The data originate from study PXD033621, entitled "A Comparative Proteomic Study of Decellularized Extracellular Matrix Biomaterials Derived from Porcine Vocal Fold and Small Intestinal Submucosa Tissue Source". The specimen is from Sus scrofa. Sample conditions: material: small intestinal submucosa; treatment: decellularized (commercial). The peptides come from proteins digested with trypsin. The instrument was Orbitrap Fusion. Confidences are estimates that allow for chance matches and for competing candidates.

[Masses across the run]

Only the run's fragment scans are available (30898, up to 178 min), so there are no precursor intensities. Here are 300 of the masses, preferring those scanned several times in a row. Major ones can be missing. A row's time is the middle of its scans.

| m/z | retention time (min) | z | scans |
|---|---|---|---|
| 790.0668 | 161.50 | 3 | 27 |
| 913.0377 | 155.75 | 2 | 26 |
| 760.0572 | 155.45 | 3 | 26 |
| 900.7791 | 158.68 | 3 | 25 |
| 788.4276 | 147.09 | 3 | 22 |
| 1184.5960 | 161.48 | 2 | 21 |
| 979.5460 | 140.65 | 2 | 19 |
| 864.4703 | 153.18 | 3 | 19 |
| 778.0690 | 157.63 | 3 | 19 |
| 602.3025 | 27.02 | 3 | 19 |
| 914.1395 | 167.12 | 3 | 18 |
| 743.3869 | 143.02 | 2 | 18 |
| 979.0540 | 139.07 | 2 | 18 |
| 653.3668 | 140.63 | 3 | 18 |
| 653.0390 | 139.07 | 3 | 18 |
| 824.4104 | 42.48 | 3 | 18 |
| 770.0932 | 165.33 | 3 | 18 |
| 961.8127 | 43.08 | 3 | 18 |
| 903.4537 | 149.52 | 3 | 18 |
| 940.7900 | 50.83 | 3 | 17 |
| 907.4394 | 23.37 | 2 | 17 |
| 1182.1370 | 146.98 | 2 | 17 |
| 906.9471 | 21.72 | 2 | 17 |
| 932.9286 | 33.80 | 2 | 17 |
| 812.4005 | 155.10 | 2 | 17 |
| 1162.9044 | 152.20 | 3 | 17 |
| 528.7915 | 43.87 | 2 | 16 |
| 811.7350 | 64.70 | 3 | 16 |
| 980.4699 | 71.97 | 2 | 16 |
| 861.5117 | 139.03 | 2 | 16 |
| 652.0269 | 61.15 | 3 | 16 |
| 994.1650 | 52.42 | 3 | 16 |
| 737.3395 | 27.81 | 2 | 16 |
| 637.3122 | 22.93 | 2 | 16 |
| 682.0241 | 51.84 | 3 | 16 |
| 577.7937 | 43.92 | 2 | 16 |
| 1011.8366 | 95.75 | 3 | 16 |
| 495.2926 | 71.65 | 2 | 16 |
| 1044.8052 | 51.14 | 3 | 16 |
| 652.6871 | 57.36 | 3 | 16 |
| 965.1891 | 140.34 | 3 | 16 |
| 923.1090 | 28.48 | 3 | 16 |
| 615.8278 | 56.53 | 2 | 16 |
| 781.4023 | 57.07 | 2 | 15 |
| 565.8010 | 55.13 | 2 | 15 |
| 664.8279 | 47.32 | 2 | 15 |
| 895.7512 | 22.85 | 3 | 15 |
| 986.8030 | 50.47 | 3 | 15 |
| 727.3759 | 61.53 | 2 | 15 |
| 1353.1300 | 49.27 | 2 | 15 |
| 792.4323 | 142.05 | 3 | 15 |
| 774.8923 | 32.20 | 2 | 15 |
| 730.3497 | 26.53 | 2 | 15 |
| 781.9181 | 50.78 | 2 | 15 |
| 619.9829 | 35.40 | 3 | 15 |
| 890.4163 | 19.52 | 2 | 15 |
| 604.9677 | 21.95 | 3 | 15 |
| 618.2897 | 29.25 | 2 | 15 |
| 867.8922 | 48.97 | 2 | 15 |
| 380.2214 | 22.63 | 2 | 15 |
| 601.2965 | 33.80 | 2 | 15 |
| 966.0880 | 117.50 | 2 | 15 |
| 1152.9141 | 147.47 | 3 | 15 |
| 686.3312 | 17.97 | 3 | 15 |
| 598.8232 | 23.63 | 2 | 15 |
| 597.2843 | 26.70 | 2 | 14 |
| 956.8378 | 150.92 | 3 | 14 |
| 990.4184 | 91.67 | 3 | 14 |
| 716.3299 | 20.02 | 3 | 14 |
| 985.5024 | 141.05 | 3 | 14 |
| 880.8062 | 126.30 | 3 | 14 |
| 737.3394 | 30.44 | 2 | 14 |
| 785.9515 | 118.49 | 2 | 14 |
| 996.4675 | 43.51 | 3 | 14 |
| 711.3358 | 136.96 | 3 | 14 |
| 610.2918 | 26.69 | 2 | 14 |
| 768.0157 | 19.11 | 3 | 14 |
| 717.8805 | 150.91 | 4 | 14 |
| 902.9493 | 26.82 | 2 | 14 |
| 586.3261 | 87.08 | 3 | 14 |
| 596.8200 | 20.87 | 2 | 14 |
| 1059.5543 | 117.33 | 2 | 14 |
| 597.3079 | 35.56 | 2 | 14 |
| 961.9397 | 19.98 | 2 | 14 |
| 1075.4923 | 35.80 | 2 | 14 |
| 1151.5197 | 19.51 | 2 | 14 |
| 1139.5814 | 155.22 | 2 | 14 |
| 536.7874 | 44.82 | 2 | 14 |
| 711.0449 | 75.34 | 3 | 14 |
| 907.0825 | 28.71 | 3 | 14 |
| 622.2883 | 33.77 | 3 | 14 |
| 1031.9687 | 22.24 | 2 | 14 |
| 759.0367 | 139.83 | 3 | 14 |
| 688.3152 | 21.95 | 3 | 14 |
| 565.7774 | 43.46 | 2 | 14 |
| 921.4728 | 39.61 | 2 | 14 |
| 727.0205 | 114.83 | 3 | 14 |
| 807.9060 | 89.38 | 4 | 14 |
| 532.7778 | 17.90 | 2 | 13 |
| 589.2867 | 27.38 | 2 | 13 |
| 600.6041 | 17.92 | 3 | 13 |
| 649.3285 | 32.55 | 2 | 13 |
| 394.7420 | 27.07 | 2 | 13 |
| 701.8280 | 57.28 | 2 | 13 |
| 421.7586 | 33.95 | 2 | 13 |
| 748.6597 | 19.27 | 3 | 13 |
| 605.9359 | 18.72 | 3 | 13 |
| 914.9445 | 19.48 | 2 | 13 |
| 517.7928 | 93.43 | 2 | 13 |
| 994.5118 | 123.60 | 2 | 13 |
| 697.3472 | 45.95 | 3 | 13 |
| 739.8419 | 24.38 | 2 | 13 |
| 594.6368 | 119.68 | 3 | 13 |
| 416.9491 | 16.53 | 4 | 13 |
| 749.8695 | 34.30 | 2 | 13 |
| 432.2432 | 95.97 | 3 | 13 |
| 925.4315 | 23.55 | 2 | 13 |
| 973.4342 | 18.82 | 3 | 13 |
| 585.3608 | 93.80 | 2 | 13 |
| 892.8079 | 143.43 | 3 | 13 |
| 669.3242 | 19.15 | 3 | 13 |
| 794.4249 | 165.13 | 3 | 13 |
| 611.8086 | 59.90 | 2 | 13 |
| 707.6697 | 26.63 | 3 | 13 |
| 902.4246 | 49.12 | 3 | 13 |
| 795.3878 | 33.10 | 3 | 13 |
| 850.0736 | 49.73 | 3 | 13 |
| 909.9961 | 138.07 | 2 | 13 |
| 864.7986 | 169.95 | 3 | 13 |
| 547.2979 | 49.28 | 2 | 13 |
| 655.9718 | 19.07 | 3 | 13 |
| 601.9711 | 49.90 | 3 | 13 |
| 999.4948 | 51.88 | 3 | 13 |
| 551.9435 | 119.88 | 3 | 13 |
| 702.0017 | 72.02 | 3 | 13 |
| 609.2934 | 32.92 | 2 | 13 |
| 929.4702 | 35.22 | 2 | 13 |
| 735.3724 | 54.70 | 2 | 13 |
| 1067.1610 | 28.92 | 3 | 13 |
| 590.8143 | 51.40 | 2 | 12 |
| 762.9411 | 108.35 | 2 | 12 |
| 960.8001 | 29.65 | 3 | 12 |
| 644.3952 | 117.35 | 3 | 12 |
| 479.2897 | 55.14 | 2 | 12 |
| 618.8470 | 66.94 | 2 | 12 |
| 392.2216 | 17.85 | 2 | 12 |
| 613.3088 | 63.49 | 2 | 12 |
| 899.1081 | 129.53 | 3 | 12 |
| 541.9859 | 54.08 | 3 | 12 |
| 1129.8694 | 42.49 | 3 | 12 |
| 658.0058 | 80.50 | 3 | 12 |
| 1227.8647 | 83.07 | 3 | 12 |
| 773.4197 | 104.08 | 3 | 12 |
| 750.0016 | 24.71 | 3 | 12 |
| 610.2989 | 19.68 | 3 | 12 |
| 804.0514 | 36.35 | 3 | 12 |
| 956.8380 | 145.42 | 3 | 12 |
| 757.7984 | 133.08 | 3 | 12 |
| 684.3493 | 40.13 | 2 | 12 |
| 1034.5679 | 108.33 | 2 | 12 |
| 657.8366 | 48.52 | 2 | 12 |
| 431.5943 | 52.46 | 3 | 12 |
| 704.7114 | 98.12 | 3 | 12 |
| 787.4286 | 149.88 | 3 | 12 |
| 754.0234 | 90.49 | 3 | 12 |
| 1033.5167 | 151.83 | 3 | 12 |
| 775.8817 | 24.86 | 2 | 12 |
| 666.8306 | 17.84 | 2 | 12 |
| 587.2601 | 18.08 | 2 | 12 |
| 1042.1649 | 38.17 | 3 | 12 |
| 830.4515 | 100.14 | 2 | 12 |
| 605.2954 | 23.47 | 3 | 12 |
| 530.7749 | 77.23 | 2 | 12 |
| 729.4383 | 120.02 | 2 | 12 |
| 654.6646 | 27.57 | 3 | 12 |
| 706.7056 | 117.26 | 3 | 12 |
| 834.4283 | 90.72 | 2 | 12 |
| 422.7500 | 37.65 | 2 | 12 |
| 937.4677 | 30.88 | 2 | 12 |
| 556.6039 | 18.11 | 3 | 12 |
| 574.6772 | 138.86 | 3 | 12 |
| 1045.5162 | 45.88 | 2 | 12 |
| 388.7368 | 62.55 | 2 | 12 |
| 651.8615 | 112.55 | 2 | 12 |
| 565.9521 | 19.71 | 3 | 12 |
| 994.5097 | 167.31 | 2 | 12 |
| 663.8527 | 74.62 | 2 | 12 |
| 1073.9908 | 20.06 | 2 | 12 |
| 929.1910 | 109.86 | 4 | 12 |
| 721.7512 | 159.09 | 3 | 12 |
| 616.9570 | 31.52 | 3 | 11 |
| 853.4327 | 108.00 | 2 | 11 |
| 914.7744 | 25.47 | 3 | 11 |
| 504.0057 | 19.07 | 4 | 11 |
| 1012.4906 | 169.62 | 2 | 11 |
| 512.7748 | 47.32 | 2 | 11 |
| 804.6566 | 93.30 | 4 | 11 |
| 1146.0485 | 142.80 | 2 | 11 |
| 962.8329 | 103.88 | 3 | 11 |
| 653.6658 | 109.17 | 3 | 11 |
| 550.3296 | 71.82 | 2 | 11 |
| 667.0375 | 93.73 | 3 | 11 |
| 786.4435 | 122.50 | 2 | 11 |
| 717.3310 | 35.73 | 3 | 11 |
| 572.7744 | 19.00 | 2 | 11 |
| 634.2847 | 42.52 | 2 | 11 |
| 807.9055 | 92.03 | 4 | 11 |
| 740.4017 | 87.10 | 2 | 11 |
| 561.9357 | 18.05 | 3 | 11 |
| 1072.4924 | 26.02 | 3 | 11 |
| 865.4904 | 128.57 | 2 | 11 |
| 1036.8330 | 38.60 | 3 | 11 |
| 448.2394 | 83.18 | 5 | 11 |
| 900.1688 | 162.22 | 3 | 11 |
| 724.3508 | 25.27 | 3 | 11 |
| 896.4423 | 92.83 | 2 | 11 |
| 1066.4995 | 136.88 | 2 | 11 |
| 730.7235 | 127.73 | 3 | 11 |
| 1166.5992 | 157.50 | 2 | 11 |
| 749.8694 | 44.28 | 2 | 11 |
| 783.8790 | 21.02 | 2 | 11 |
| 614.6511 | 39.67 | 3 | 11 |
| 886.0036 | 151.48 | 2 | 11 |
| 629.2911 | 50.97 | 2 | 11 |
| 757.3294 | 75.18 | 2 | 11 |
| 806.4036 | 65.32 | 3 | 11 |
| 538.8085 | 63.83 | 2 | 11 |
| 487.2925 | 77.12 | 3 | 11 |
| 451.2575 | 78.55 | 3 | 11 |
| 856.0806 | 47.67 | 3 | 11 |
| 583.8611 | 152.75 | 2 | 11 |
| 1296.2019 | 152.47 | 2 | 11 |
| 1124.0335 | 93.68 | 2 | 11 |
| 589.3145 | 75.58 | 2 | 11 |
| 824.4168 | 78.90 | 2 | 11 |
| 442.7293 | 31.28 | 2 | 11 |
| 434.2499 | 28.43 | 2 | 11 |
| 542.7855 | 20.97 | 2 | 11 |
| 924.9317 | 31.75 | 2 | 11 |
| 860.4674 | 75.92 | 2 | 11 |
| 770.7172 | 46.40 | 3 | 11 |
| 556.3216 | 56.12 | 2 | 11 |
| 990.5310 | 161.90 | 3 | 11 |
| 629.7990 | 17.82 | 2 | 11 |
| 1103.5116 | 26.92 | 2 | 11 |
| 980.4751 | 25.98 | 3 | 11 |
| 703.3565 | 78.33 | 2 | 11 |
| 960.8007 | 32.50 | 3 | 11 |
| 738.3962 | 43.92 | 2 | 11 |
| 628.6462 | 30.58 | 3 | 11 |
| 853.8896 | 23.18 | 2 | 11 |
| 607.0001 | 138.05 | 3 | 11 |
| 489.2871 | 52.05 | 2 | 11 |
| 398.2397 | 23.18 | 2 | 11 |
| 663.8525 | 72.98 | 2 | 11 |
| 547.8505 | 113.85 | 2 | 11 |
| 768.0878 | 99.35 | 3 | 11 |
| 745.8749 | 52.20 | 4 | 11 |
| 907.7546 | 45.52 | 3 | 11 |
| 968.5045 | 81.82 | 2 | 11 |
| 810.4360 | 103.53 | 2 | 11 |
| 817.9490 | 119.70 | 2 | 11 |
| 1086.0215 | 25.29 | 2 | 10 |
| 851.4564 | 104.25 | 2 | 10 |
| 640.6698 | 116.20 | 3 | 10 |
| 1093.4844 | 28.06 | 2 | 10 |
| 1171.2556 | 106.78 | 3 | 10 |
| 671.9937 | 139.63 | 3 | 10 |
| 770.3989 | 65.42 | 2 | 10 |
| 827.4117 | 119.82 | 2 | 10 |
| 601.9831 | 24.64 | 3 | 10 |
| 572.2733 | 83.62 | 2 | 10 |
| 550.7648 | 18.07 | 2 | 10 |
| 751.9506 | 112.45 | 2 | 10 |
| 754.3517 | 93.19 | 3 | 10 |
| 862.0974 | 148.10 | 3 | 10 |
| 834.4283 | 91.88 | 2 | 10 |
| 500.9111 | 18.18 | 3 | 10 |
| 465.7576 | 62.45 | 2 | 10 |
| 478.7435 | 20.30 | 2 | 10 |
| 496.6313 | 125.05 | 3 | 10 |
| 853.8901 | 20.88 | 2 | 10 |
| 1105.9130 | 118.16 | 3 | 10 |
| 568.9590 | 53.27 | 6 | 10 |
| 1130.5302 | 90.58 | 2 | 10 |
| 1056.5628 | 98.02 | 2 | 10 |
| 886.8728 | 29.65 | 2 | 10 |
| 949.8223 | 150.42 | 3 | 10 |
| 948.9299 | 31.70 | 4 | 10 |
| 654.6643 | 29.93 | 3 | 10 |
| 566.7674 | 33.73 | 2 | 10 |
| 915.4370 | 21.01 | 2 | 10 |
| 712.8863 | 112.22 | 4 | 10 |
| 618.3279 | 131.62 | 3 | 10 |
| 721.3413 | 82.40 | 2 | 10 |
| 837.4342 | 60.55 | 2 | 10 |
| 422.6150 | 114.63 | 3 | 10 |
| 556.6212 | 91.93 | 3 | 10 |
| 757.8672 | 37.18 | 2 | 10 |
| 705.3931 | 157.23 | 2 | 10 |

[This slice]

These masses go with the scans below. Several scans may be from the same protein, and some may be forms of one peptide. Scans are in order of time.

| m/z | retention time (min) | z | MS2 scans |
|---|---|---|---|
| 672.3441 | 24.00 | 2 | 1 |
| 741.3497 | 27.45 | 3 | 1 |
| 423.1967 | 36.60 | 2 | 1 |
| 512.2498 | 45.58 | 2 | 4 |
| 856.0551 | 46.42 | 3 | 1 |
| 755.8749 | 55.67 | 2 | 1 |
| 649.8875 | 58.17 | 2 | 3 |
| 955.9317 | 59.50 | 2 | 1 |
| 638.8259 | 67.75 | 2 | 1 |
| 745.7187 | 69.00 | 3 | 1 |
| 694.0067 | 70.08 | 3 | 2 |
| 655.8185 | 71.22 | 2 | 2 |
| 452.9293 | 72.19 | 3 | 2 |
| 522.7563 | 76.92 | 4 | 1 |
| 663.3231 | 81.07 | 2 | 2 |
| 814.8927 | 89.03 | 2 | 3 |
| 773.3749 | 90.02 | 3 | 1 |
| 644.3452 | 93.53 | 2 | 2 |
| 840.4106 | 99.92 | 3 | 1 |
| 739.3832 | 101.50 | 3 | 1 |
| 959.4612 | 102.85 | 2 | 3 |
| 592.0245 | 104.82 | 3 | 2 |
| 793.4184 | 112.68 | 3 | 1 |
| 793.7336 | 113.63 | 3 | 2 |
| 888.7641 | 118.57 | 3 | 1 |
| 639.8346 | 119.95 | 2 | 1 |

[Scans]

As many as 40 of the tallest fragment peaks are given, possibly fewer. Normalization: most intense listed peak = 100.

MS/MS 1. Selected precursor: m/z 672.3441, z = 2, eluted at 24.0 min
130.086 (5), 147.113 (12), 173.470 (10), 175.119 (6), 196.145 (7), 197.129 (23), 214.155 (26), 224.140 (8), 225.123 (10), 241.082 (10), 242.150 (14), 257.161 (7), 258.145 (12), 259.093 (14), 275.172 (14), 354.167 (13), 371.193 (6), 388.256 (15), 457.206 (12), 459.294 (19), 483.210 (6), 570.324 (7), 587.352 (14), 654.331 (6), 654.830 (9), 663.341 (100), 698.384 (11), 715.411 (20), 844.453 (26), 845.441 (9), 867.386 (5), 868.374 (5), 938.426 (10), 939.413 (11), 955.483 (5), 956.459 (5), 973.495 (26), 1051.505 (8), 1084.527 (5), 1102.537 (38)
Rank 1: QLEEEQQALQK (firm, 99%)
Identified fragments: {"147.113": "y1", "275.172": "y2", "388.256": "y3", "459.294": "y4", "587.352": "y5", "715.411": "y6", "844.453": "y7", "973.495": "y8", "1102.537": "y9", "242.150": "b2", "371.193": "b3", "130.086": "y1-NH3", "257.161": "y2-H2O", "258.145": "y2-NH3", "570.324": "y5-NH3", "698.384": "y6-NH3", "955.483": "y8-H2O", "1084.527": "y9-H2O", "224.140": "b2-H2O", "225.123": "b2-NH3", "354.167": "b3-NH3", "483.210": "b4-NH3", "867.386": "b7-H2O", "868.374": "b7-NH3", "938.426": "b8-H2O", "939.413": "b8-NH3", "1051.505": "b9-H2O", "214.155": "a2", "663.341": "p-H2O(2+)", "241.082": "internal-EE-H2O", "259.093": "internal-EE", "457.206": "internal-EQQA"}

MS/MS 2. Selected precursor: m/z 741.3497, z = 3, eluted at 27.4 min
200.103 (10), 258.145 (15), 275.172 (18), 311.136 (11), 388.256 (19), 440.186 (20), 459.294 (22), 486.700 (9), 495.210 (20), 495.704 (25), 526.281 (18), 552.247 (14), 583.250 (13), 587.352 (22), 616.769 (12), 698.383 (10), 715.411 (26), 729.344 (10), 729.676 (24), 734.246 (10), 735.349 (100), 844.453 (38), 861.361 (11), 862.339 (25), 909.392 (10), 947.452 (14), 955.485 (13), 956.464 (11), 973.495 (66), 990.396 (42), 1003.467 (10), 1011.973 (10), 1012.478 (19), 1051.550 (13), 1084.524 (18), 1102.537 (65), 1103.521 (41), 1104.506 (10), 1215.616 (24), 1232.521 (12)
Against scan 1, the neutral mass is about 878.35 Da heavier. Shared peaks include scan 1's y2, y3, y4, y5, y6, y7, y8 and y9.
Rank 1: QAEDRC[Trioxidation]KQLEEEQQALQK (tentative, 60%)
Identified fragments: {"275.172": "y2", "388.256": "y3", "459.294": "y4", "587.352": "y5", "715.411": "y6", "844.453": "y7", "973.495": "y8", "1102.537": "y9", "1215.616": "y10", "947.452": "y15(2+)", "1011.973": "y16(2+)", "200.103": "b2", "440.186": "b7(2+)", "258.145": "y2-NH3", "698.383": "y6-NH3", "955.485": "y8-H2O", "956.464": "y8-NH3", "1084.524": "y9-H2O", "1003.467": "y16-NH3(2+)", "311.136": "b3-H2O", "583.250": "b5-NH3", "734.246": "b6-NH3", "861.361": "b7-H2O", "862.339": "b7-NH3", "990.396": "b8-NH3", "495.210": "b8-H2O(2+)", "495.704": "b8-NH3(2+)", "552.247": "b9-NH3(2+)", "1232.521": "b10-NH3", "616.769": "b10-NH3(2+)", "909.392": "b15-NH3(2+)", "735.349": "p-H2O(3+)", "1012.478": "y16(2+) iso1"}

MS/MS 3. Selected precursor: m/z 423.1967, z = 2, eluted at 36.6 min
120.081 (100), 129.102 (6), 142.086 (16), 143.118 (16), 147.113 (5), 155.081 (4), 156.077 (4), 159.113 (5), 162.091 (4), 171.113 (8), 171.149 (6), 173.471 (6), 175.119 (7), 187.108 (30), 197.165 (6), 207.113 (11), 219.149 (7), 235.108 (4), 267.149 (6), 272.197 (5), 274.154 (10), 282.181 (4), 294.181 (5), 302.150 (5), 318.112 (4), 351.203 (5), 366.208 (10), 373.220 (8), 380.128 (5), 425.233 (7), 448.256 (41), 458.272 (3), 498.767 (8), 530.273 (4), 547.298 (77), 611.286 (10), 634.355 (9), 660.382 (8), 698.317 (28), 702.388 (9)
Rank 1: FSM[Dioxidation]PGFK (good, 90%)
Identified fragments: {"147.113": "y1", "294.181": "y2", "351.203": "y3", "448.256": "y4", "611.286": "y5", "698.317": "y6", "235.108": "b2", "129.102": "y1-H2O", "380.128": "b3-H2O", "207.113": "a2", "155.081": "internal-PG", "302.150": "internal-PGF", "318.112": "internal-M[Dioxidation]PG", "120.081": "imm F"}

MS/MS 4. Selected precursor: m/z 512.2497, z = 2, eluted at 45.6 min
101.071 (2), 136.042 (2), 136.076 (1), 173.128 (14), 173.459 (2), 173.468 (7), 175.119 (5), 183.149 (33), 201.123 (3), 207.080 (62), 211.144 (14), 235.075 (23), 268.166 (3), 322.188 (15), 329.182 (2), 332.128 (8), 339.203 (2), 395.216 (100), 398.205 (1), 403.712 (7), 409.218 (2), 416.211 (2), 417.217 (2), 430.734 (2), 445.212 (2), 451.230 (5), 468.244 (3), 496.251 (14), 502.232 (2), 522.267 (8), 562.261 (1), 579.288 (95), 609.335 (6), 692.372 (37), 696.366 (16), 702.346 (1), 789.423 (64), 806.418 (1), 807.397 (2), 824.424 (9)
Rank 1: M[Dioxidation]APLGAEFR (good, 90%)
Identified fragments: {"175.119": "y1", "322.188": "y2", "451.230": "y3", "522.267": "y4", "579.288": "y5", "692.372": "y6", "789.423": "y7", "395.216": "y7(2+)", "430.734": "y8(2+)", "235.075": "b2", "332.128": "b3", "445.212": "b4", "502.232": "b5", "562.261": "y5-NH3", "136.042": "a1", "207.080": "a2", "417.217": "a4", "183.149": "internal-PL-CO", "211.144": "internal-PL", "268.166": "internal-PLG", "339.203": "internal-APLG", "468.244": "internal-PLGAE"}

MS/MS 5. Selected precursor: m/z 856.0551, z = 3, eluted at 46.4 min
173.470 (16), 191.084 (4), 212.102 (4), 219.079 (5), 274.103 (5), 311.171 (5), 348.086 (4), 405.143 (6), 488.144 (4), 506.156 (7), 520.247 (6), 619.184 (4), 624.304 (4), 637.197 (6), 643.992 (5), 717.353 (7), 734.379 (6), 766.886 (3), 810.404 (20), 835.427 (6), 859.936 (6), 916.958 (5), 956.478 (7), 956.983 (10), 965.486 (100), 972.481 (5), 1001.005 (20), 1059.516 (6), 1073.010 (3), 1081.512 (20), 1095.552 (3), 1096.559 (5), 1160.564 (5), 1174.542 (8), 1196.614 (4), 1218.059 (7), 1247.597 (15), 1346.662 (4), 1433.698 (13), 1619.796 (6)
Rank 1: MSGEC[Carboxymethyl]APNVSVSVSTSHTTISGGGSR (firm, 99%)
Identified fragments: {"520.247": "y6", "734.379": "y8", "835.427": "y9", "972.481": "y10", "1059.516": "y11", "1160.564": "y12", "1247.597": "y13", "624.304": "y13(2+)", "1346.662": "y14", "1433.698": "y15", "717.353": "y15(2+)", "766.886": "y16(2+)", "1619.796": "y17", "810.404": "y17(2+)", "859.936": "y18(2+)", "916.958": "y19(2+)", "965.486": "y20(2+)", "1001.005": "y21(2+)", "1081.512": "y22(2+)", "1174.542": "y24(2+)", "1218.059": "y25(2+)", "219.079": "b2", "405.143": "b4", "637.197": "b6", "956.478": "y20-H2O(2+)", "619.184": "b6-H2O", "191.084": "a2", "212.102": "internal-PN", "274.103": "internal-SGE", "311.171": "internal-PNV", "348.086": "internal-GEC[Carboxymethyl]", "956.983": "y20-H2O(2+) iso1"}

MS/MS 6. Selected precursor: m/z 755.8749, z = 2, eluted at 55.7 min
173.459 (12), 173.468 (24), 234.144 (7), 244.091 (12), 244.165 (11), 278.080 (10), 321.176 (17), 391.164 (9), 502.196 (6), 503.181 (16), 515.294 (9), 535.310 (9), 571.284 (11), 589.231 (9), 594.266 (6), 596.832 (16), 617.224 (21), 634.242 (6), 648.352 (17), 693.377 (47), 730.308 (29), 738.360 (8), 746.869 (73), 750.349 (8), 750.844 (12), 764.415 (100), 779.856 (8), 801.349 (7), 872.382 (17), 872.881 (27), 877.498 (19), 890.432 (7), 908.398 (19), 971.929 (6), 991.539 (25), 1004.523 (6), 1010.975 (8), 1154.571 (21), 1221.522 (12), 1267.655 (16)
Rank 1: QDLM[Dioxidation]NIAGTTLSSK (good, 90%)
Identified fragments: {"234.144": "y2", "321.176": "y3", "535.310": "y5", "693.377": "y7", "764.415": "y8", "877.498": "y9", "991.539": "y10", "1154.571": "y11", "1267.655": "y12", "244.091": "b2", "502.196": "b4-H2O", "503.181": "b4-NH3", "617.224": "b5-NH3", "730.308": "b6-NH3", "801.349": "b7-NH3", "746.869": "p-H2O(2+)", "278.080": "internal-M[Dioxidation]N", "391.164": "internal-LM[Dioxidation]N"}

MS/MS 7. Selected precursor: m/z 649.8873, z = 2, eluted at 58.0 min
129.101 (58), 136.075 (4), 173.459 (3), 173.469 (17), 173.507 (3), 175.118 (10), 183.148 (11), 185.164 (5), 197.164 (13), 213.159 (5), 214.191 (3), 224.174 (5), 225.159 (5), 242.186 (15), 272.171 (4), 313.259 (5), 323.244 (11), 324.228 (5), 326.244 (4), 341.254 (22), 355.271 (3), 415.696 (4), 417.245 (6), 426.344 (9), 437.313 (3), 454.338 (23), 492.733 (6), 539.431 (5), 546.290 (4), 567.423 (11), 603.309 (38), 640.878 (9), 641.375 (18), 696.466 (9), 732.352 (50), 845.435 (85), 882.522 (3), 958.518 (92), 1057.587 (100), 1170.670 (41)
Rank 1: KLVILEGELER (firm, 99%)
Identified fragments: {"175.118": "y1", "417.245": "y3", "546.290": "y4", "603.309": "y5", "732.352": "y6", "845.435": "y7", "958.518": "y8", "1057.587": "y9", "1170.670": "y10", "242.186": "b2", "341.254": "b3", "454.338": "b4", "567.423": "b5", "696.466": "b6", "882.522": "b8", "224.174": "b2-H2O", "225.159": "b2-NH3", "323.244": "b3-H2O", "324.228": "b3-NH3", "437.313": "b4-NH3", "214.191": "a2", "313.259": "a3", "426.344": "a4", "539.431": "a5", "640.878": "p-H2O(2+)", "641.375": "p-NH3(2+)", "185.164": "internal-LV-CO", "213.159": "internal-LV", "326.244": "internal-LVI"}

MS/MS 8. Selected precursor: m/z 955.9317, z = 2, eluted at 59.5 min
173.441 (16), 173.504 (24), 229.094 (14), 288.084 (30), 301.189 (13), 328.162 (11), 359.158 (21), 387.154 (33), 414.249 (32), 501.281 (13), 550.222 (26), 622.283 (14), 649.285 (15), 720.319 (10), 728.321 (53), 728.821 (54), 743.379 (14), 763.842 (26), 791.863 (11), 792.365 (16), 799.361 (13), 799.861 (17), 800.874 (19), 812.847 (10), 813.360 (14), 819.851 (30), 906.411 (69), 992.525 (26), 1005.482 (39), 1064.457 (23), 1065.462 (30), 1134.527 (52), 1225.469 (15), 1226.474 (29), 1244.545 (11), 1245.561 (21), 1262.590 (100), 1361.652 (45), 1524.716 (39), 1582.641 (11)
Rank 1: DDGVYVQEVM[Dioxidation]QNSPAAR (good, 90%)
Identified fragments: {"414.249": "y4", "501.281": "y5", "743.379": "y7", "906.411": "y8", "1005.482": "y9", "1134.527": "y10", "1262.590": "y11", "1361.652": "y12", "1524.716": "y13", "288.084": "b3", "387.154": "b4", "550.222": "b5", "649.285": "b6", "1245.561": "y11-NH3", "359.158": "a4"}

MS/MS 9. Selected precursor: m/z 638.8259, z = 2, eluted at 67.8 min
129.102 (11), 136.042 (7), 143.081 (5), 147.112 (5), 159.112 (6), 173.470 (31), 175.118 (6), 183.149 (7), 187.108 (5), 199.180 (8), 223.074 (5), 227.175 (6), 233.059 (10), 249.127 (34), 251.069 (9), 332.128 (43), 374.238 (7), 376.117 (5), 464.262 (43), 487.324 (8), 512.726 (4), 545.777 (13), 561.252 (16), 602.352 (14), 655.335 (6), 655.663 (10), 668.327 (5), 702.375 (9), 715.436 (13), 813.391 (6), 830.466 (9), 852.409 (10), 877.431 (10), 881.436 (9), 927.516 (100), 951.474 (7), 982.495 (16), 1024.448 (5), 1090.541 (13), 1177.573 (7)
Rank 1: VSM[Dioxidation]PDIDLNLK (good, 90%)
Identified fragments: {"147.112": "y1", "374.238": "y3", "487.324": "y4", "602.352": "y5", "715.436": "y6", "830.466": "y7", "927.516": "y8", "464.262": "y8(2+)", "1090.541": "y9", "545.777": "y9(2+)", "1177.573": "y10", "187.108": "b2", "129.102": "y1-H2O", "332.128": "b3-H2O", "159.112": "a2", "223.074": "internal-SM[Dioxidation]-CO", "233.059": "internal-SM[Dioxidation]-H2O", "251.069": "internal-SM[Dioxidation]", "376.117": "internal-M[Dioxidation]PD", "668.327": "internal-PDIDLN"}

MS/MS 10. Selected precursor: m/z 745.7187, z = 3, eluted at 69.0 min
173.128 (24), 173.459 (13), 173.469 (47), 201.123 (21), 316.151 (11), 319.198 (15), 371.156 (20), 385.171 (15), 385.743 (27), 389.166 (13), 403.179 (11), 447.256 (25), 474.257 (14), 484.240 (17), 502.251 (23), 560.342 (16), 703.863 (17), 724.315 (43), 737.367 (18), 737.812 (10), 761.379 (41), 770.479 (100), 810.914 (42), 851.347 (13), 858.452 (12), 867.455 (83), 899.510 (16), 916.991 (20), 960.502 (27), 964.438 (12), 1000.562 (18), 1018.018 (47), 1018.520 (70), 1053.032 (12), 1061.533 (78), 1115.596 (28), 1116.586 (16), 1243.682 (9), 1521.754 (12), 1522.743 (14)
Rank 1: ISDSVLVDM[Dioxidation]KDTEPLIQTAK (good, 90%)
Identified fragments: {"319.198": "y3", "447.256": "y4", "560.342": "y5", "770.479": "y7", "385.743": "y7(2+)", "899.510": "y8", "1000.562": "y9", "1115.596": "y10", "1243.682": "y11", "703.863": "y12(2+)", "1521.754": "y13", "761.379": "y13(2+)", "810.914": "y14(2+)", "867.455": "y15(2+)", "916.991": "y16(2+)", "960.502": "y17(2+)", "1018.018": "y18(2+)", "1061.533": "y19(2+)", "201.123": "b2", "316.151": "b3", "403.179": "b4", "502.251": "b5", "858.452": "y15-H2O(2+)", "1053.032": "y19-NH3(2+)", "385.171": "b4-H2O", "484.240": "b5-H2O", "173.128": "a2", "474.257": "a5", "389.166": "internal-SDSV", "1018.520": "y18(2+) iso1"}

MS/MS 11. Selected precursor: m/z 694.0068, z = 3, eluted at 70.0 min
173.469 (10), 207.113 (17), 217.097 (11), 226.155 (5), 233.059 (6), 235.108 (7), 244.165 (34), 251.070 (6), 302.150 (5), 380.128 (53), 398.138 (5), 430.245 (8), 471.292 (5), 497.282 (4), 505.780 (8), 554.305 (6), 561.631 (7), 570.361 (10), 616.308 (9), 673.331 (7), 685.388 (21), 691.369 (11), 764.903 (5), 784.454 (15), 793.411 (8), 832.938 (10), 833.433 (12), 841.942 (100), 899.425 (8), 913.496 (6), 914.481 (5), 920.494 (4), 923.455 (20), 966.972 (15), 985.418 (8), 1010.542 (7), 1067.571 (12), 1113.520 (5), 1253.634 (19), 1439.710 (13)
Rank 1: FSM[Dioxidation]PGFKGEGPEVDVNLPK (good, 90%)
Identified fragments: {"244.165": "y2", "471.292": "y4", "570.361": "y5", "685.388": "y6", "784.454": "y7", "913.496": "y8", "1010.542": "y9", "505.780": "y9(2+)", "1067.571": "y10", "1253.634": "y12", "691.369": "y13(2+)", "764.903": "y14(2+)", "793.411": "y15(2+)", "841.942": "y16(2+)", "561.631": "y16(3+)", "923.455": "y17(2+)", "966.972": "y18(2+)", "235.108": "b2", "398.138": "b3", "226.155": "y2-H2O", "832.938": "y16-H2O(2+)", "833.433": "y16-NH3(2+)", "217.097": "b2-H2O", "380.128": "b3-H2O", "207.113": "a2", "233.059": "internal-SM[Dioxidation]-H2O", "251.070": "internal-SM[Dioxidation]", "302.150": "internal-PGF", "430.245": "internal-PGFK", "616.308": "internal-PGFKGE"}

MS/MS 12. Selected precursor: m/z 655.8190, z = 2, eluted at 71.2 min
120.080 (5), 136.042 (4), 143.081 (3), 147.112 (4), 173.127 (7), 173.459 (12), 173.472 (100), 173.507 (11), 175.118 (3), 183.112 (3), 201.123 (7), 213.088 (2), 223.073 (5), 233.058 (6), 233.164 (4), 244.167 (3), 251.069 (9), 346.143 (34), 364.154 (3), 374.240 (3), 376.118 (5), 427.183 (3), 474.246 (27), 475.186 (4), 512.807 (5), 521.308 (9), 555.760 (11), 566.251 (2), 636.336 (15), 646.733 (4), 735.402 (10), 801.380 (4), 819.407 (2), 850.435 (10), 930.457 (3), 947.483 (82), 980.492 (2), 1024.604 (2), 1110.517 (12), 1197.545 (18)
Rank 1: ISM[Dioxidation]PDVDFNLK (good, 90%)
Identified fragments: {"147.112": "y1", "374.240": "y3", "521.308": "y4", "636.336": "y5", "735.402": "y6", "850.435": "y7", "947.483": "y8", "474.246": "y8(2+)", "1110.517": "y9", "555.760": "y9(2+)", "1197.545": "y10", "201.123": "b2", "364.154": "b3", "930.457": "y8-NH3", "183.112": "b2-H2O", "346.143": "b3-H2O", "173.127": "a2", "213.088": "internal-PD", "223.073": "internal-SM[Dioxidation]-CO", "233.058": "internal-SM[Dioxidation]-H2O", "251.069": "internal-SM[Dioxidation]", "376.118": "internal-M[Dioxidation]PD", "427.183": "internal-PDVD", "475.186": "internal-M[Dioxidation]PDV", "120.080": "imm F"}

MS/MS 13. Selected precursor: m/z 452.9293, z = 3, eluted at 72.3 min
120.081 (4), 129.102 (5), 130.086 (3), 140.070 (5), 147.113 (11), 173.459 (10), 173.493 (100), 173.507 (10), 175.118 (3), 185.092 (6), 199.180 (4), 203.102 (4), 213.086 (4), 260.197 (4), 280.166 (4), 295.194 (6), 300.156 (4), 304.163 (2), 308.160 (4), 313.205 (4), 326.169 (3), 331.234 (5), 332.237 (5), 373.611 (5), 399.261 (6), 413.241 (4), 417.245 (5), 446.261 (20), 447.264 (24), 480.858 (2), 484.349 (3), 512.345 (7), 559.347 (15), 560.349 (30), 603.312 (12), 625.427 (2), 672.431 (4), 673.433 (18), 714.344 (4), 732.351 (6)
Rank 1: not identified

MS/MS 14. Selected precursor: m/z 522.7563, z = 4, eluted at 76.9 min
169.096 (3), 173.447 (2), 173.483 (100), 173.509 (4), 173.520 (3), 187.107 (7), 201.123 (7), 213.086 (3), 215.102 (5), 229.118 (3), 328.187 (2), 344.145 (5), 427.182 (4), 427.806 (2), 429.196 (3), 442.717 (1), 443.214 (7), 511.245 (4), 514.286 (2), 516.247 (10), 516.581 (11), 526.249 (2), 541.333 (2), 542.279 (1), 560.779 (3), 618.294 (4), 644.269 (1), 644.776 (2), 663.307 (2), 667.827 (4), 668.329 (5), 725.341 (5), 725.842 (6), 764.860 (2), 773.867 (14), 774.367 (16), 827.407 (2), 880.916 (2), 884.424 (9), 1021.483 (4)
Rank 1: VDIDVPDVDVHGPDW[Dioxidation]HLK (fair, 80%)
Identified fragments: {"827.407": "y6", "884.424": "y7", "442.717": "y7(2+)", "1021.483": "y8", "511.245": "y8(2+)", "560.779": "y9(2+)", "618.294": "y10(2+)", "667.827": "y11(2+)", "725.341": "y12(2+)", "773.867": "y13(2+)", "516.247": "y13(3+)", "880.916": "y15(2+)", "215.102": "b2", "328.187": "b3", "443.214": "b4", "542.279": "b5", "764.860": "y13-H2O(2+)", "187.107": "a2", "514.286": "a5", "344.145": "internal-DID", "427.182": "internal-DVPD", "429.196": "internal-DVDV", "526.249": "internal-PDVDV", "663.307": "internal-PDVDVH", "516.581": "y13(3+) iso1", "668.329": "y11(2+) iso1", "725.842": "y12(2+) iso1", "774.367": "y13(2+) iso1"}

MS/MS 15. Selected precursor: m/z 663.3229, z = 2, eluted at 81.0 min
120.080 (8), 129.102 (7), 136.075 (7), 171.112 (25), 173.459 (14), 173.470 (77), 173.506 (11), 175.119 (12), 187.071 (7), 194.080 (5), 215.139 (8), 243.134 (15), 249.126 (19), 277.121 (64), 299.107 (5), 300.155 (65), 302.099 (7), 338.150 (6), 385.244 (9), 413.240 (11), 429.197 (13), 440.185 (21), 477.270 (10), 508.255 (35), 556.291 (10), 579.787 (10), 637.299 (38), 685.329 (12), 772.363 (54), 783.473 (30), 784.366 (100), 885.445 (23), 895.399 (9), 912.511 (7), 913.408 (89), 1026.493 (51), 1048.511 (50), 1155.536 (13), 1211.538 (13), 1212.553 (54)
Rank 1: IGELEFEGLM[Dioxidation]R (good, 90%)
Identified fragments: {"175.119": "y1", "338.150": "y2", "508.255": "y4", "637.299": "y5", "784.366": "y6", "913.408": "y7", "1026.493": "y8", "1155.536": "y9", "1212.553": "y10", "171.112": "b2", "300.155": "b3", "413.240": "b4", "895.399": "y7-H2O", "385.244": "a4", "187.071": "internal-GE", "215.139": "internal-EL-CO", "243.134": "internal-EL", "249.126": "internal-LM[Dioxidation]-CO", "277.121": "internal-LM[Dioxidation]", "429.197": "internal-GELE", "120.080": "imm F"}

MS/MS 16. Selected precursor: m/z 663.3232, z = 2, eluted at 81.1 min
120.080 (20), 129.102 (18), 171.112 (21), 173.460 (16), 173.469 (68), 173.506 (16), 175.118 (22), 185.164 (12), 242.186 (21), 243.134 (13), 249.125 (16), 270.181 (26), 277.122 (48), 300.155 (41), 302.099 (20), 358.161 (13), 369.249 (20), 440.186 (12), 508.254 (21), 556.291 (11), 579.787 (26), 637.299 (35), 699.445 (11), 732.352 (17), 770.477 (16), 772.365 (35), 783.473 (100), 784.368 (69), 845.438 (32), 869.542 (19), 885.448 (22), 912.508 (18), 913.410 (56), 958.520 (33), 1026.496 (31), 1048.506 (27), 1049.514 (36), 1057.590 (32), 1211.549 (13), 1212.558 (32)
The same precursor as scan 15 and at about the same time. The peaks in common include that scan's b3, y1, y4, y5, y6, y7, y8 and y10.
Rank 1: IGELEFEGLM[Dioxidation]R (good, 85%)
Identified fragments: {"175.118": "y1", "508.254": "y4", "637.299": "y5", "784.368": "y6", "913.410": "y7", "1026.496": "y8", "1212.558": "y10", "171.112": "b2", "300.155": "b3", "120.080": "imm F"}

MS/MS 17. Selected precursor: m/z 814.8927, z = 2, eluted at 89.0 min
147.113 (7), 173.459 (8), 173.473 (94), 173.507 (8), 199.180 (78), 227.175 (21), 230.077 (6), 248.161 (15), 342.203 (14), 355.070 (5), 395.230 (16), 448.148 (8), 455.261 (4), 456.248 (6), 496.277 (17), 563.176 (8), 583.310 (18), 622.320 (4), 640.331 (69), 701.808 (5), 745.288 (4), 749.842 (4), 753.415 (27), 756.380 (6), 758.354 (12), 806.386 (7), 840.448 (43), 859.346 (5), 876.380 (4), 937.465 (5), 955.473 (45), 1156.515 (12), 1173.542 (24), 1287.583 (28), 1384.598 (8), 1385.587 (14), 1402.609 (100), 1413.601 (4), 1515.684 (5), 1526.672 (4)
Rank 1: LLDNW[Dioxidation]DSLGSTFTK (good, 90%)
Identified fragments: {"147.113": "y1", "248.161": "y2", "395.230": "y3", "496.277": "y4", "583.310": "y5", "640.331": "y6", "753.415": "y7", "840.448": "y8", "955.473": "y9", "1173.542": "y10", "1287.583": "y11", "1402.609": "y12", "701.808": "y12(2+)", "1515.684": "y13", "758.354": "y13(2+)", "227.175": "b2", "342.203": "b3", "456.248": "b4", "876.380": "b7", "622.320": "y6-H2O", "937.465": "y9-H2O", "1156.515": "y10-NH3", "1384.598": "y12-H2O", "1385.587": "y12-NH3", "749.842": "y13-NH3(2+)", "859.346": "b7-NH3", "199.180": "a2", "806.386": "p-NH3(2+)", "230.077": "internal-DN", "448.148": "internal-DNW[Dioxidation]", "563.176": "internal-DNW[Dioxidation]D"}

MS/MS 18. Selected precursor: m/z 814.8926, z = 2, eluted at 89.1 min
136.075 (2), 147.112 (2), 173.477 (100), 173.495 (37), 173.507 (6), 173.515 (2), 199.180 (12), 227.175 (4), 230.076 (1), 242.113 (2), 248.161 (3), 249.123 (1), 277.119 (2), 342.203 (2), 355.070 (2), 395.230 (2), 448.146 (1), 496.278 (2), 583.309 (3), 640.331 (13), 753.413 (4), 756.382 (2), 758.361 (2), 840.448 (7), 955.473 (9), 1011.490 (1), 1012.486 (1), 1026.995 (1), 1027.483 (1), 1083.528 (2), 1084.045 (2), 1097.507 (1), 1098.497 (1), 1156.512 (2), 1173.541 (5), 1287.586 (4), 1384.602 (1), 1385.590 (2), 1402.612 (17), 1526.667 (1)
Same precursor as scan 17 and at about the same time. Shared peaks include scan 17's y5, y6, y7, y8, y9, y10, y11 and y12.
Rank 1: LLDNW[Dioxidation]DSLGSTFTK (good, 90%)
Identified fragments: {"147.112": "y1", "248.161": "y2", "395.230": "y3", "496.278": "y4", "583.309": "y5", "640.331": "y6", "753.413": "y7", "840.448": "y8", "955.473": "y9", "1173.541": "y10", "1287.586": "y11", "1402.612": "y12", "227.175": "b2", "342.203": "b3", "1156.512": "y10-NH3", "1384.602": "y12-H2O", "1385.590": "y12-NH3", "199.180": "a2", "448.146": "internal-DNW[Dioxidation]"}

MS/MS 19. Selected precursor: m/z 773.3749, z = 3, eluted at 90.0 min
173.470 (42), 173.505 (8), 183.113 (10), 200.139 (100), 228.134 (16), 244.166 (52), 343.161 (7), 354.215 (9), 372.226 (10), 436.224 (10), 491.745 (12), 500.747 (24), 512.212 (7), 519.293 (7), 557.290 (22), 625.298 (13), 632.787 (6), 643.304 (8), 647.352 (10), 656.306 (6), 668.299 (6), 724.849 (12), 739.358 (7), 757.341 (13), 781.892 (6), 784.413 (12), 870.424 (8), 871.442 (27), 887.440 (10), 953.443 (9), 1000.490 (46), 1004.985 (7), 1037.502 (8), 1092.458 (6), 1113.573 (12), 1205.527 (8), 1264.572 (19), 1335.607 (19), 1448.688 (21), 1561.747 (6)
Rank 1: NIDGQQTIIAC[Trioxidation]IESHQFQPK (good, 90%)
Identified fragments: {"244.166": "y2", "372.226": "y3", "519.293": "y4", "647.352": "y5", "784.413": "y6", "871.442": "y7", "436.224": "y7(2+)", "1000.490": "y8", "500.747": "y8(2+)", "1113.573": "y9", "557.290": "y9(2+)", "1264.572": "y10", "632.787": "y10(2+)", "1335.607": "y11", "668.299": "y11(2+)", "1448.688": "y12", "724.849": "y12(2+)", "1561.747": "y13", "228.134": "b2", "343.161": "b3", "656.306": "b6", "757.341": "b7", "870.424": "b8", "354.215": "y3-H2O", "491.745": "y8-H2O(2+)", "887.440": "y15-NH3(2+)", "200.139": "a2"}

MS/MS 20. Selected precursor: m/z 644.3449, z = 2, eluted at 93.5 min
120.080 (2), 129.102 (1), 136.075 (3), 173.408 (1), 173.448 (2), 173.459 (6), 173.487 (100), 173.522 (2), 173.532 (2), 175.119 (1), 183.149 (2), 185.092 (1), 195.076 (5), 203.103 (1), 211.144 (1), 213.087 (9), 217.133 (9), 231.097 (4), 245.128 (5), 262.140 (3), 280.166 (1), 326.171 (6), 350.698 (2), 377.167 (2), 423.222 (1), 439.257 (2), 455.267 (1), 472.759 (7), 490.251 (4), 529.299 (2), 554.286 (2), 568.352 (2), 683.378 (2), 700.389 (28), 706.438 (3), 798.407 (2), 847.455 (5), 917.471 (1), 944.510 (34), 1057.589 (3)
Rank 1: ETLPFPIIDDK (firm, 99%)
Identified fragments: {"262.140": "y2", "377.167": "y3", "490.251": "y4", "700.389": "y6", "350.698": "y6(2+)", "847.455": "y7", "944.510": "y8", "472.759": "y8(2+)", "1057.589": "y9", "529.299": "y9(2+)", "231.097": "b2", "129.102": "y1-H2O", "213.087": "b2-H2O", "326.171": "b3-H2O", "423.222": "b4-H2O", "203.103": "a2", "183.149": "internal-LP-CO", "211.144": "internal-LP", "217.133": "internal-PF-CO", "245.128": "internal-PF", "439.257": "internal-PIID", "455.267": "internal-LPFP", "554.286": "internal-PIIDD", "568.352": "internal-PFPII", "683.378": "internal-PFPIID", "120.080": "imm F"}

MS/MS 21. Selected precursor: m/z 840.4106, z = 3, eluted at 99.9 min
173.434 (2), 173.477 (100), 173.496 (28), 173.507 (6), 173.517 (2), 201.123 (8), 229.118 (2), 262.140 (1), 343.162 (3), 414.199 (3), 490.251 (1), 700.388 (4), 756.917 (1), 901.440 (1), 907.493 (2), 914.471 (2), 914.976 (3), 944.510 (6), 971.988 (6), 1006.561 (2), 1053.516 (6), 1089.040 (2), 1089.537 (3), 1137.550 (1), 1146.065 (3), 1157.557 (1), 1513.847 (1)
Against scan 20, the neutral mass is about 1231.53 Da heavier. Shared peaks include scan 20's y2, y4, y6 and y8.
Rank 1: DINAYN[Deamidated]GEEPKETLPFPIIDDK (good, 85%)
Identified fragments: {"262.140": "y2", "490.251": "y4", "700.388": "y6", "944.510": "y8", "756.917": "y13(2+)", "914.471": "y16(2+)", "971.988": "y17(2+)", "1053.516": "y18(2+)", "1089.040": "y19(2+)", "1146.065": "y20(2+)", "229.118": "b2", "343.162": "b3", "414.199": "b4", "1137.550": "y20-NH3(2+)", "201.123": "a2", "914.976": "y16(2+) iso1", "1089.537": "y19(2+) iso1"}

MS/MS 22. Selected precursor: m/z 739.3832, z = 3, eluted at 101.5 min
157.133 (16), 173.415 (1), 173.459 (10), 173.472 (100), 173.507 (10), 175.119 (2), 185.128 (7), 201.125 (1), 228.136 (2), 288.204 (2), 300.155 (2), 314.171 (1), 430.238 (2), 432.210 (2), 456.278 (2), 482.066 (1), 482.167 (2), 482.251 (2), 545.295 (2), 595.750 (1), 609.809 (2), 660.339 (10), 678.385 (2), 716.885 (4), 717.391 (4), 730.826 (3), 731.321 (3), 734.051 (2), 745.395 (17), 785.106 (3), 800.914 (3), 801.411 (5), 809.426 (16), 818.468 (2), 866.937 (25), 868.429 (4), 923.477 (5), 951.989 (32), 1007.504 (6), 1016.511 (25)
Rank 1: ALEGLDQGITEILM[Dioxidation]NRPSAR (good, 85%)
Identified fragments: {"175.119": "y1", "430.238": "y4", "432.210": "y7(2+)", "545.295": "y9(2+)", "660.339": "y11(2+)", "716.885": "y12(2+)", "745.395": "y13(2+)", "809.426": "y14(2+)", "866.937": "y15(2+)", "923.477": "y16(2+)", "951.989": "y17(2+)", "1016.511": "y18(2+)", "185.128": "b2", "314.171": "b3", "800.914": "y14-NH3(2+)", "1007.504": "y18-H2O(2+)", "157.133": "a2", "300.155": "internal-LEG", "717.391": "y12(2+) iso1", "801.411": "y14-NH3(2+) iso1"}

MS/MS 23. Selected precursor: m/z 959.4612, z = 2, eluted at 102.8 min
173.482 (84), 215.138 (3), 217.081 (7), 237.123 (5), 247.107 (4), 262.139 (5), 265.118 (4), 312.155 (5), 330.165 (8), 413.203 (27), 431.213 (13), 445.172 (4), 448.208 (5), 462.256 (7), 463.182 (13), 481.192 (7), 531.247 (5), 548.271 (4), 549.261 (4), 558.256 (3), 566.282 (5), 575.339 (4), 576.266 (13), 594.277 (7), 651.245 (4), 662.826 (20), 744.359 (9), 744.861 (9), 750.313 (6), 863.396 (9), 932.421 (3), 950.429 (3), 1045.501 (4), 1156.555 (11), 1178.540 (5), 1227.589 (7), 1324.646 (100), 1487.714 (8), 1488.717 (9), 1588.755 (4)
Rank 1: TDITYPAGFM[Dioxidation]DVISIDK (good, 85%)
Identified fragments: {"262.139": "y2", "462.256": "y4", "575.339": "y5", "1156.555": "y10", "1227.589": "y11", "1324.646": "y12", "662.826": "y12(2+)", "1487.714": "y13", "744.359": "y13(2+)", "1588.755": "y14", "217.081": "b2", "330.165": "b3", "431.213": "b4", "594.277": "b5", "312.155": "b3-H2O", "413.203": "b4-H2O", "576.266": "b5-H2O", "566.282": "a5", "215.138": "internal-IT", "237.123": "internal-TY-CO", "247.107": "internal-TY-H2O", "265.118": "internal-TY", "651.245": "internal-PAGFM[Dioxidation]D", "744.861": "y13(2+) iso1", "1488.717": "y13 iso1"}

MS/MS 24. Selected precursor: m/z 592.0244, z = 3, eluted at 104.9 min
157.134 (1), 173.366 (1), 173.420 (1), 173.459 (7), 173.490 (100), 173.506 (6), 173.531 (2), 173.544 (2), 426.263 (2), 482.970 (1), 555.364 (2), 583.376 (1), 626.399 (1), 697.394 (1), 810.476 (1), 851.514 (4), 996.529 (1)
Rank 1: ALALAQEILPQAPIAVR (good, 90%)
Identified fragments: {"555.364": "y5", "626.399": "y6", "851.514": "y8", "426.263": "y8(2+)", "697.394": "b7", "810.476": "b8", "157.134": "a2"}

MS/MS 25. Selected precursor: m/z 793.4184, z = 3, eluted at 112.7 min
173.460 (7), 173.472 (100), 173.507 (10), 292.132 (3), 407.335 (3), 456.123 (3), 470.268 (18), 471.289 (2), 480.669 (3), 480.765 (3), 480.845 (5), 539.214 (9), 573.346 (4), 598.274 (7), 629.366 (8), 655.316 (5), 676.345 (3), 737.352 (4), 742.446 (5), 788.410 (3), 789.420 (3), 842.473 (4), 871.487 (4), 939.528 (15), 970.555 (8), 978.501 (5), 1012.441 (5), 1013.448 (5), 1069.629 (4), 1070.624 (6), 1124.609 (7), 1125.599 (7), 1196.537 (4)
Rank 1: no peptide assigned

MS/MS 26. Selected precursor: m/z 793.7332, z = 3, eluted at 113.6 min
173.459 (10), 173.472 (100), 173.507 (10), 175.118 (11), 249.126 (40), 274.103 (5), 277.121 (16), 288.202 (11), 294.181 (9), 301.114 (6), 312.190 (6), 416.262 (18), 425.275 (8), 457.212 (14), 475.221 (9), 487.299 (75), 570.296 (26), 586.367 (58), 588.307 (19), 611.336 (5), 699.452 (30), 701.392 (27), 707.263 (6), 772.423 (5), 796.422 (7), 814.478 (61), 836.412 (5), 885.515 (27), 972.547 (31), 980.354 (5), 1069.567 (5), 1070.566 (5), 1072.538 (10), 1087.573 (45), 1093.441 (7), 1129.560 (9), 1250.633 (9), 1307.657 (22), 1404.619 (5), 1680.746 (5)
Rank 1: M[Dioxidation]LPTIIADNAGYDSADLVAQLR (good, 90%)
Identified fragments: {"175.118": "y1", "288.202": "y2", "416.262": "y3", "487.299": "y4", "586.367": "y5", "699.452": "y6", "814.478": "y7", "885.515": "y8", "972.547": "y9", "1087.573": "y10", "1250.633": "y11", "1307.657": "y12", "277.121": "b2", "475.221": "b4", "588.307": "b5", "701.392": "b6", "772.423": "b7", "1072.538": "b10", "1129.560": "b11", "1680.746": "b16", "1069.567": "y10-H2O", "457.212": "b4-H2O", "570.296": "b5-H2O", "249.126": "a2", "274.103": "internal-DSA", "294.181": "internal-LPT-H2O", "301.114": "internal-ADN", "312.190": "internal-LPT", "425.275": "internal-LPTI", "611.336": "internal-PTIIAD", "1070.566": "y10-H2O iso1"}

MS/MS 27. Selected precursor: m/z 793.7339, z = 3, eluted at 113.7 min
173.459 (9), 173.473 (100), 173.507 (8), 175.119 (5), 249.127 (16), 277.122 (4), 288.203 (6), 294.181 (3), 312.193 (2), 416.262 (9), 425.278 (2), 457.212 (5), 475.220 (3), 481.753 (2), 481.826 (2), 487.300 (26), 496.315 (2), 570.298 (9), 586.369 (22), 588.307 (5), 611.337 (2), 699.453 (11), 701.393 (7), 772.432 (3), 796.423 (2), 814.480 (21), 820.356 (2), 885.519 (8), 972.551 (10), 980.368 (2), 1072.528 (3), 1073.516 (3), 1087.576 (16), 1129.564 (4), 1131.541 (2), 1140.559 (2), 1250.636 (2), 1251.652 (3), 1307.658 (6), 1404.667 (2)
The same precursor as scan 26 and at about the same time. Recurring here: that scan's y5, y6, y7, y8, y9, y10, y11 and y12.
Rank 1: M[Dioxidation]LPTIIADNAGYDSADLVAQLR (good, 85%)
Identified fragments: {"175.119": "y1", "288.203": "y2", "416.262": "y3", "487.300": "y4", "586.369": "y5", "699.453": "y6", "814.480": "y7", "885.519": "y8", "972.551": "y9", "1087.576": "y10", "1250.636": "y11", "1307.658": "y12", "277.122": "b2", "475.220": "b4", "588.307": "b5", "701.393": "b6", "772.432": "b7", "1072.528": "b10", "1129.564": "b11", "457.212": "b4-H2O", "570.298": "b5-H2O", "249.127": "a2", "294.181": "internal-LPT-H2O", "312.193": "internal-LPT", "425.278": "internal-LPTI", "496.315": "internal-PTIIA", "611.337": "internal-PTIIAD"}

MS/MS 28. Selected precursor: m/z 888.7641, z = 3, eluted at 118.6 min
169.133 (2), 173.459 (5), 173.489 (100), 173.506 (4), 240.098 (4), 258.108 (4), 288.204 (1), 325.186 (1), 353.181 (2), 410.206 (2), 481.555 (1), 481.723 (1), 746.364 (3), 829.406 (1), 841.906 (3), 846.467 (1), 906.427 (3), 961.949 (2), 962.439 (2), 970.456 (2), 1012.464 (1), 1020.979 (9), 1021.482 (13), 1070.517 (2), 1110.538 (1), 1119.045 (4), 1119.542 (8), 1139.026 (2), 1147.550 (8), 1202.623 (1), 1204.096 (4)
Rank 1: EQLGPVTQEFW[Dioxidation]DNLEKETEALR (good, 85%)
Identified fragments: {"288.204": "y2", "846.467": "y7", "841.906": "y13(2+)", "906.427": "y14(2+)", "970.456": "y15(2+)", "1020.979": "y16(2+)", "1070.517": "y17(2+)", "1119.045": "y18(2+)", "1147.550": "y19(2+)", "1204.096": "y20(2+)", "258.108": "b2", "961.949": "y15-NH3(2+)", "1012.464": "y16-NH3(2+)", "1110.538": "y18-NH3(2+)", "240.098": "b2-H2O", "353.181": "b3-H2O", "410.206": "b4-H2O", "1021.482": "y16(2+) iso1", "1119.542": "y18(2+) iso1"}

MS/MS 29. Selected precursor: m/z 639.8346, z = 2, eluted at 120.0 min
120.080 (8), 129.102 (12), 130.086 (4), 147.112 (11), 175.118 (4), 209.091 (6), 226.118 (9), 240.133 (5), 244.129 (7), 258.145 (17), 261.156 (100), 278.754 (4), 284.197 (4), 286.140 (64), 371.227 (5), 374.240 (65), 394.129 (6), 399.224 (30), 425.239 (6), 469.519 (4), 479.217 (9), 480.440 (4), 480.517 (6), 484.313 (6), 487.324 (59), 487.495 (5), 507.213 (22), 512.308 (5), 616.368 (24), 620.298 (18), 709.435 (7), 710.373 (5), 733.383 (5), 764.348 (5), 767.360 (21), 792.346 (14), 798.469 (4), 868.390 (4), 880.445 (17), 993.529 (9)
Rank 1: DGIILC[Trioxidation]ELINK (good, 90%)
Identified fragments: {"147.112": "y1", "261.156": "y2", "374.240": "y3", "487.324": "y4", "616.368": "y5", "767.360": "y6", "880.445": "y7", "993.529": "y8", "286.140": "b3", "399.224": "b4", "512.308": "b5", "792.346": "b7", "129.102": "y1-H2O", "130.086": "y1-NH3", "244.129": "y2-NH3", "258.145": "a3", "371.227": "a4", "484.313": "a5", "764.348": "a7", "284.197": "internal-GII", "394.129": "internal-LC[Trioxidation]E", "507.213": "internal-ILC[Trioxidation]E"}

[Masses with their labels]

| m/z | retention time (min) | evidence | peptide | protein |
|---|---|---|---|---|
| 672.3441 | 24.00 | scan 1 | QLEEEQQALQK | Tropomyosin alpha-4 chain (A0A481CYG3) |
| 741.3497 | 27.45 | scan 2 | QAEDRC[Trioxidation]KQLEEEQQALQK (uncertain) | Tropomyosin alpha-4 chain (A0A481CYG3), if the peptide is right |
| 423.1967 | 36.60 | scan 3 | FSM[Dioxidation]PGFK | AHNAK |
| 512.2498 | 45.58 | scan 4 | M[Dioxidation]APLGAEFR | APOA1 |
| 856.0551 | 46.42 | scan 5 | MSGEC[Carboxymethyl]APNVSVSVSTSHTTISGGGSR | KRT1 of Homo sapiens (or a close relative), a contaminant |
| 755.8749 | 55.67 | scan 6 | QDLM[Dioxidation]NIAGTTLSSK | CCT2 |
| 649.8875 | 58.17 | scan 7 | KLVILEGELER | Tropomyosin alpha-4 chain (A0A481CYG3) |
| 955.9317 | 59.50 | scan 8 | DDGVYVQEVM[Dioxidation]QNSPAAR | AHNAK |
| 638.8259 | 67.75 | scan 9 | VSM[Dioxidation]PDIDLNLK | AHNAK |
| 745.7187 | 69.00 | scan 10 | ISDSVLVDM[Dioxidation]KDTEPLIQTAK | T-complex protein 1 subunit epsilon (A0A8D1CTH2) |
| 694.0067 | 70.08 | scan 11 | FSM[Dioxidation]PGFKGEGPEVDVNLPK | AHNAK |
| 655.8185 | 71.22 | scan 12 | ISM[Dioxidation]PDVDFNLK | AHNAK |
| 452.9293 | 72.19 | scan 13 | unassigned | - |
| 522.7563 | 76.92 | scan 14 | VDIDVPDVDVHGPDW[Dioxidation]HLK (uncertain) | AHNAK, if the peptide is right |
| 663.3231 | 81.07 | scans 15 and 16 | IGELEFEGLM[Dioxidation]R | ADD3 |
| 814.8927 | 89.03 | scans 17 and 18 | LLDNW[Dioxidation]DSLGSTFTK | APOA1 |
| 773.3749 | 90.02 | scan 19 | NIDGQQTIIAC[Trioxidation]IESHQFQPK | CAPZA1 |
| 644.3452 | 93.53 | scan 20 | ETLPFPIIDDK | PRDX6 |
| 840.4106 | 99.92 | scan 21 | DINAYN[Deamidated]GEEPKETLPFPIIDDK | PRDX6 |
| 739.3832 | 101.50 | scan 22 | ALEGLDQGITEILM[Dioxidation]NRPSAR | ECHDC2 |
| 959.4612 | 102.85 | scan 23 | TDITYPAGFM[Dioxidation]DVISIDK | RPS4X |
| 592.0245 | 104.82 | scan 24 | ALALAQEILPQAPIAVR | ECHDC2 |
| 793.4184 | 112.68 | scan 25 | unassigned | - |
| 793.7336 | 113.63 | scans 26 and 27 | M[Dioxidation]LPTIIADNAGYDSADLVAQLR | CCT2 |
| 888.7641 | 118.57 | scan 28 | EQLGPVTQEFW[Dioxidation]DNLEKETEALR | APOA1 |
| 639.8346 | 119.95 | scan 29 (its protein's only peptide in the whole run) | DGIILC[Trioxidation]ELINK | Calponin (A0A481D2F4) (rests on one peptide) |

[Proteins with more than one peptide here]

- Scans 1 and 7: 2 peptides of Tropomyosin alpha-4 chain (A0A481CYG3). These scans cover residues 95-105 and 225-235 of its 341 residues. Scan 2 may belong here too.
- Scans 3, 8, 9, 11 and 12: 5 peptides of AHNAK nucleoprotein (AHNAK, A0ABB5UP96). These scans cover residues 30-46, 884-902, 1450-1460 and 2238-2248 of its 6127 residues. Scan 14 may belong here too.
- Scans 4, 17, 18 and 28: 3 peptides of Apolipoprotein A-I (APOA1, P18648). These scans cover residues 69-82, 85-106 and 142-150 of its 265 residues.
- Scans 6, 26 and 27: 2 peptides of T-complex protein 1 subunit beta (CCT2, A0A8D1SFY2). These scans cover residues 166-179 and 454-475 of its 544 residues.
- Scans 20 and 21: 2 peptides of Peroxiredoxin-6 (PRDX6, Q9TSX9). These scans cover residues 85-106 of its 224 residues.
- Scans 22 and 24: 2 peptides of Enoyl-CoA hydratase domain containing 2 (ECHDC2, A0A5G2R939). These scans cover residues 35-54 and 225-241 of its 324 residues.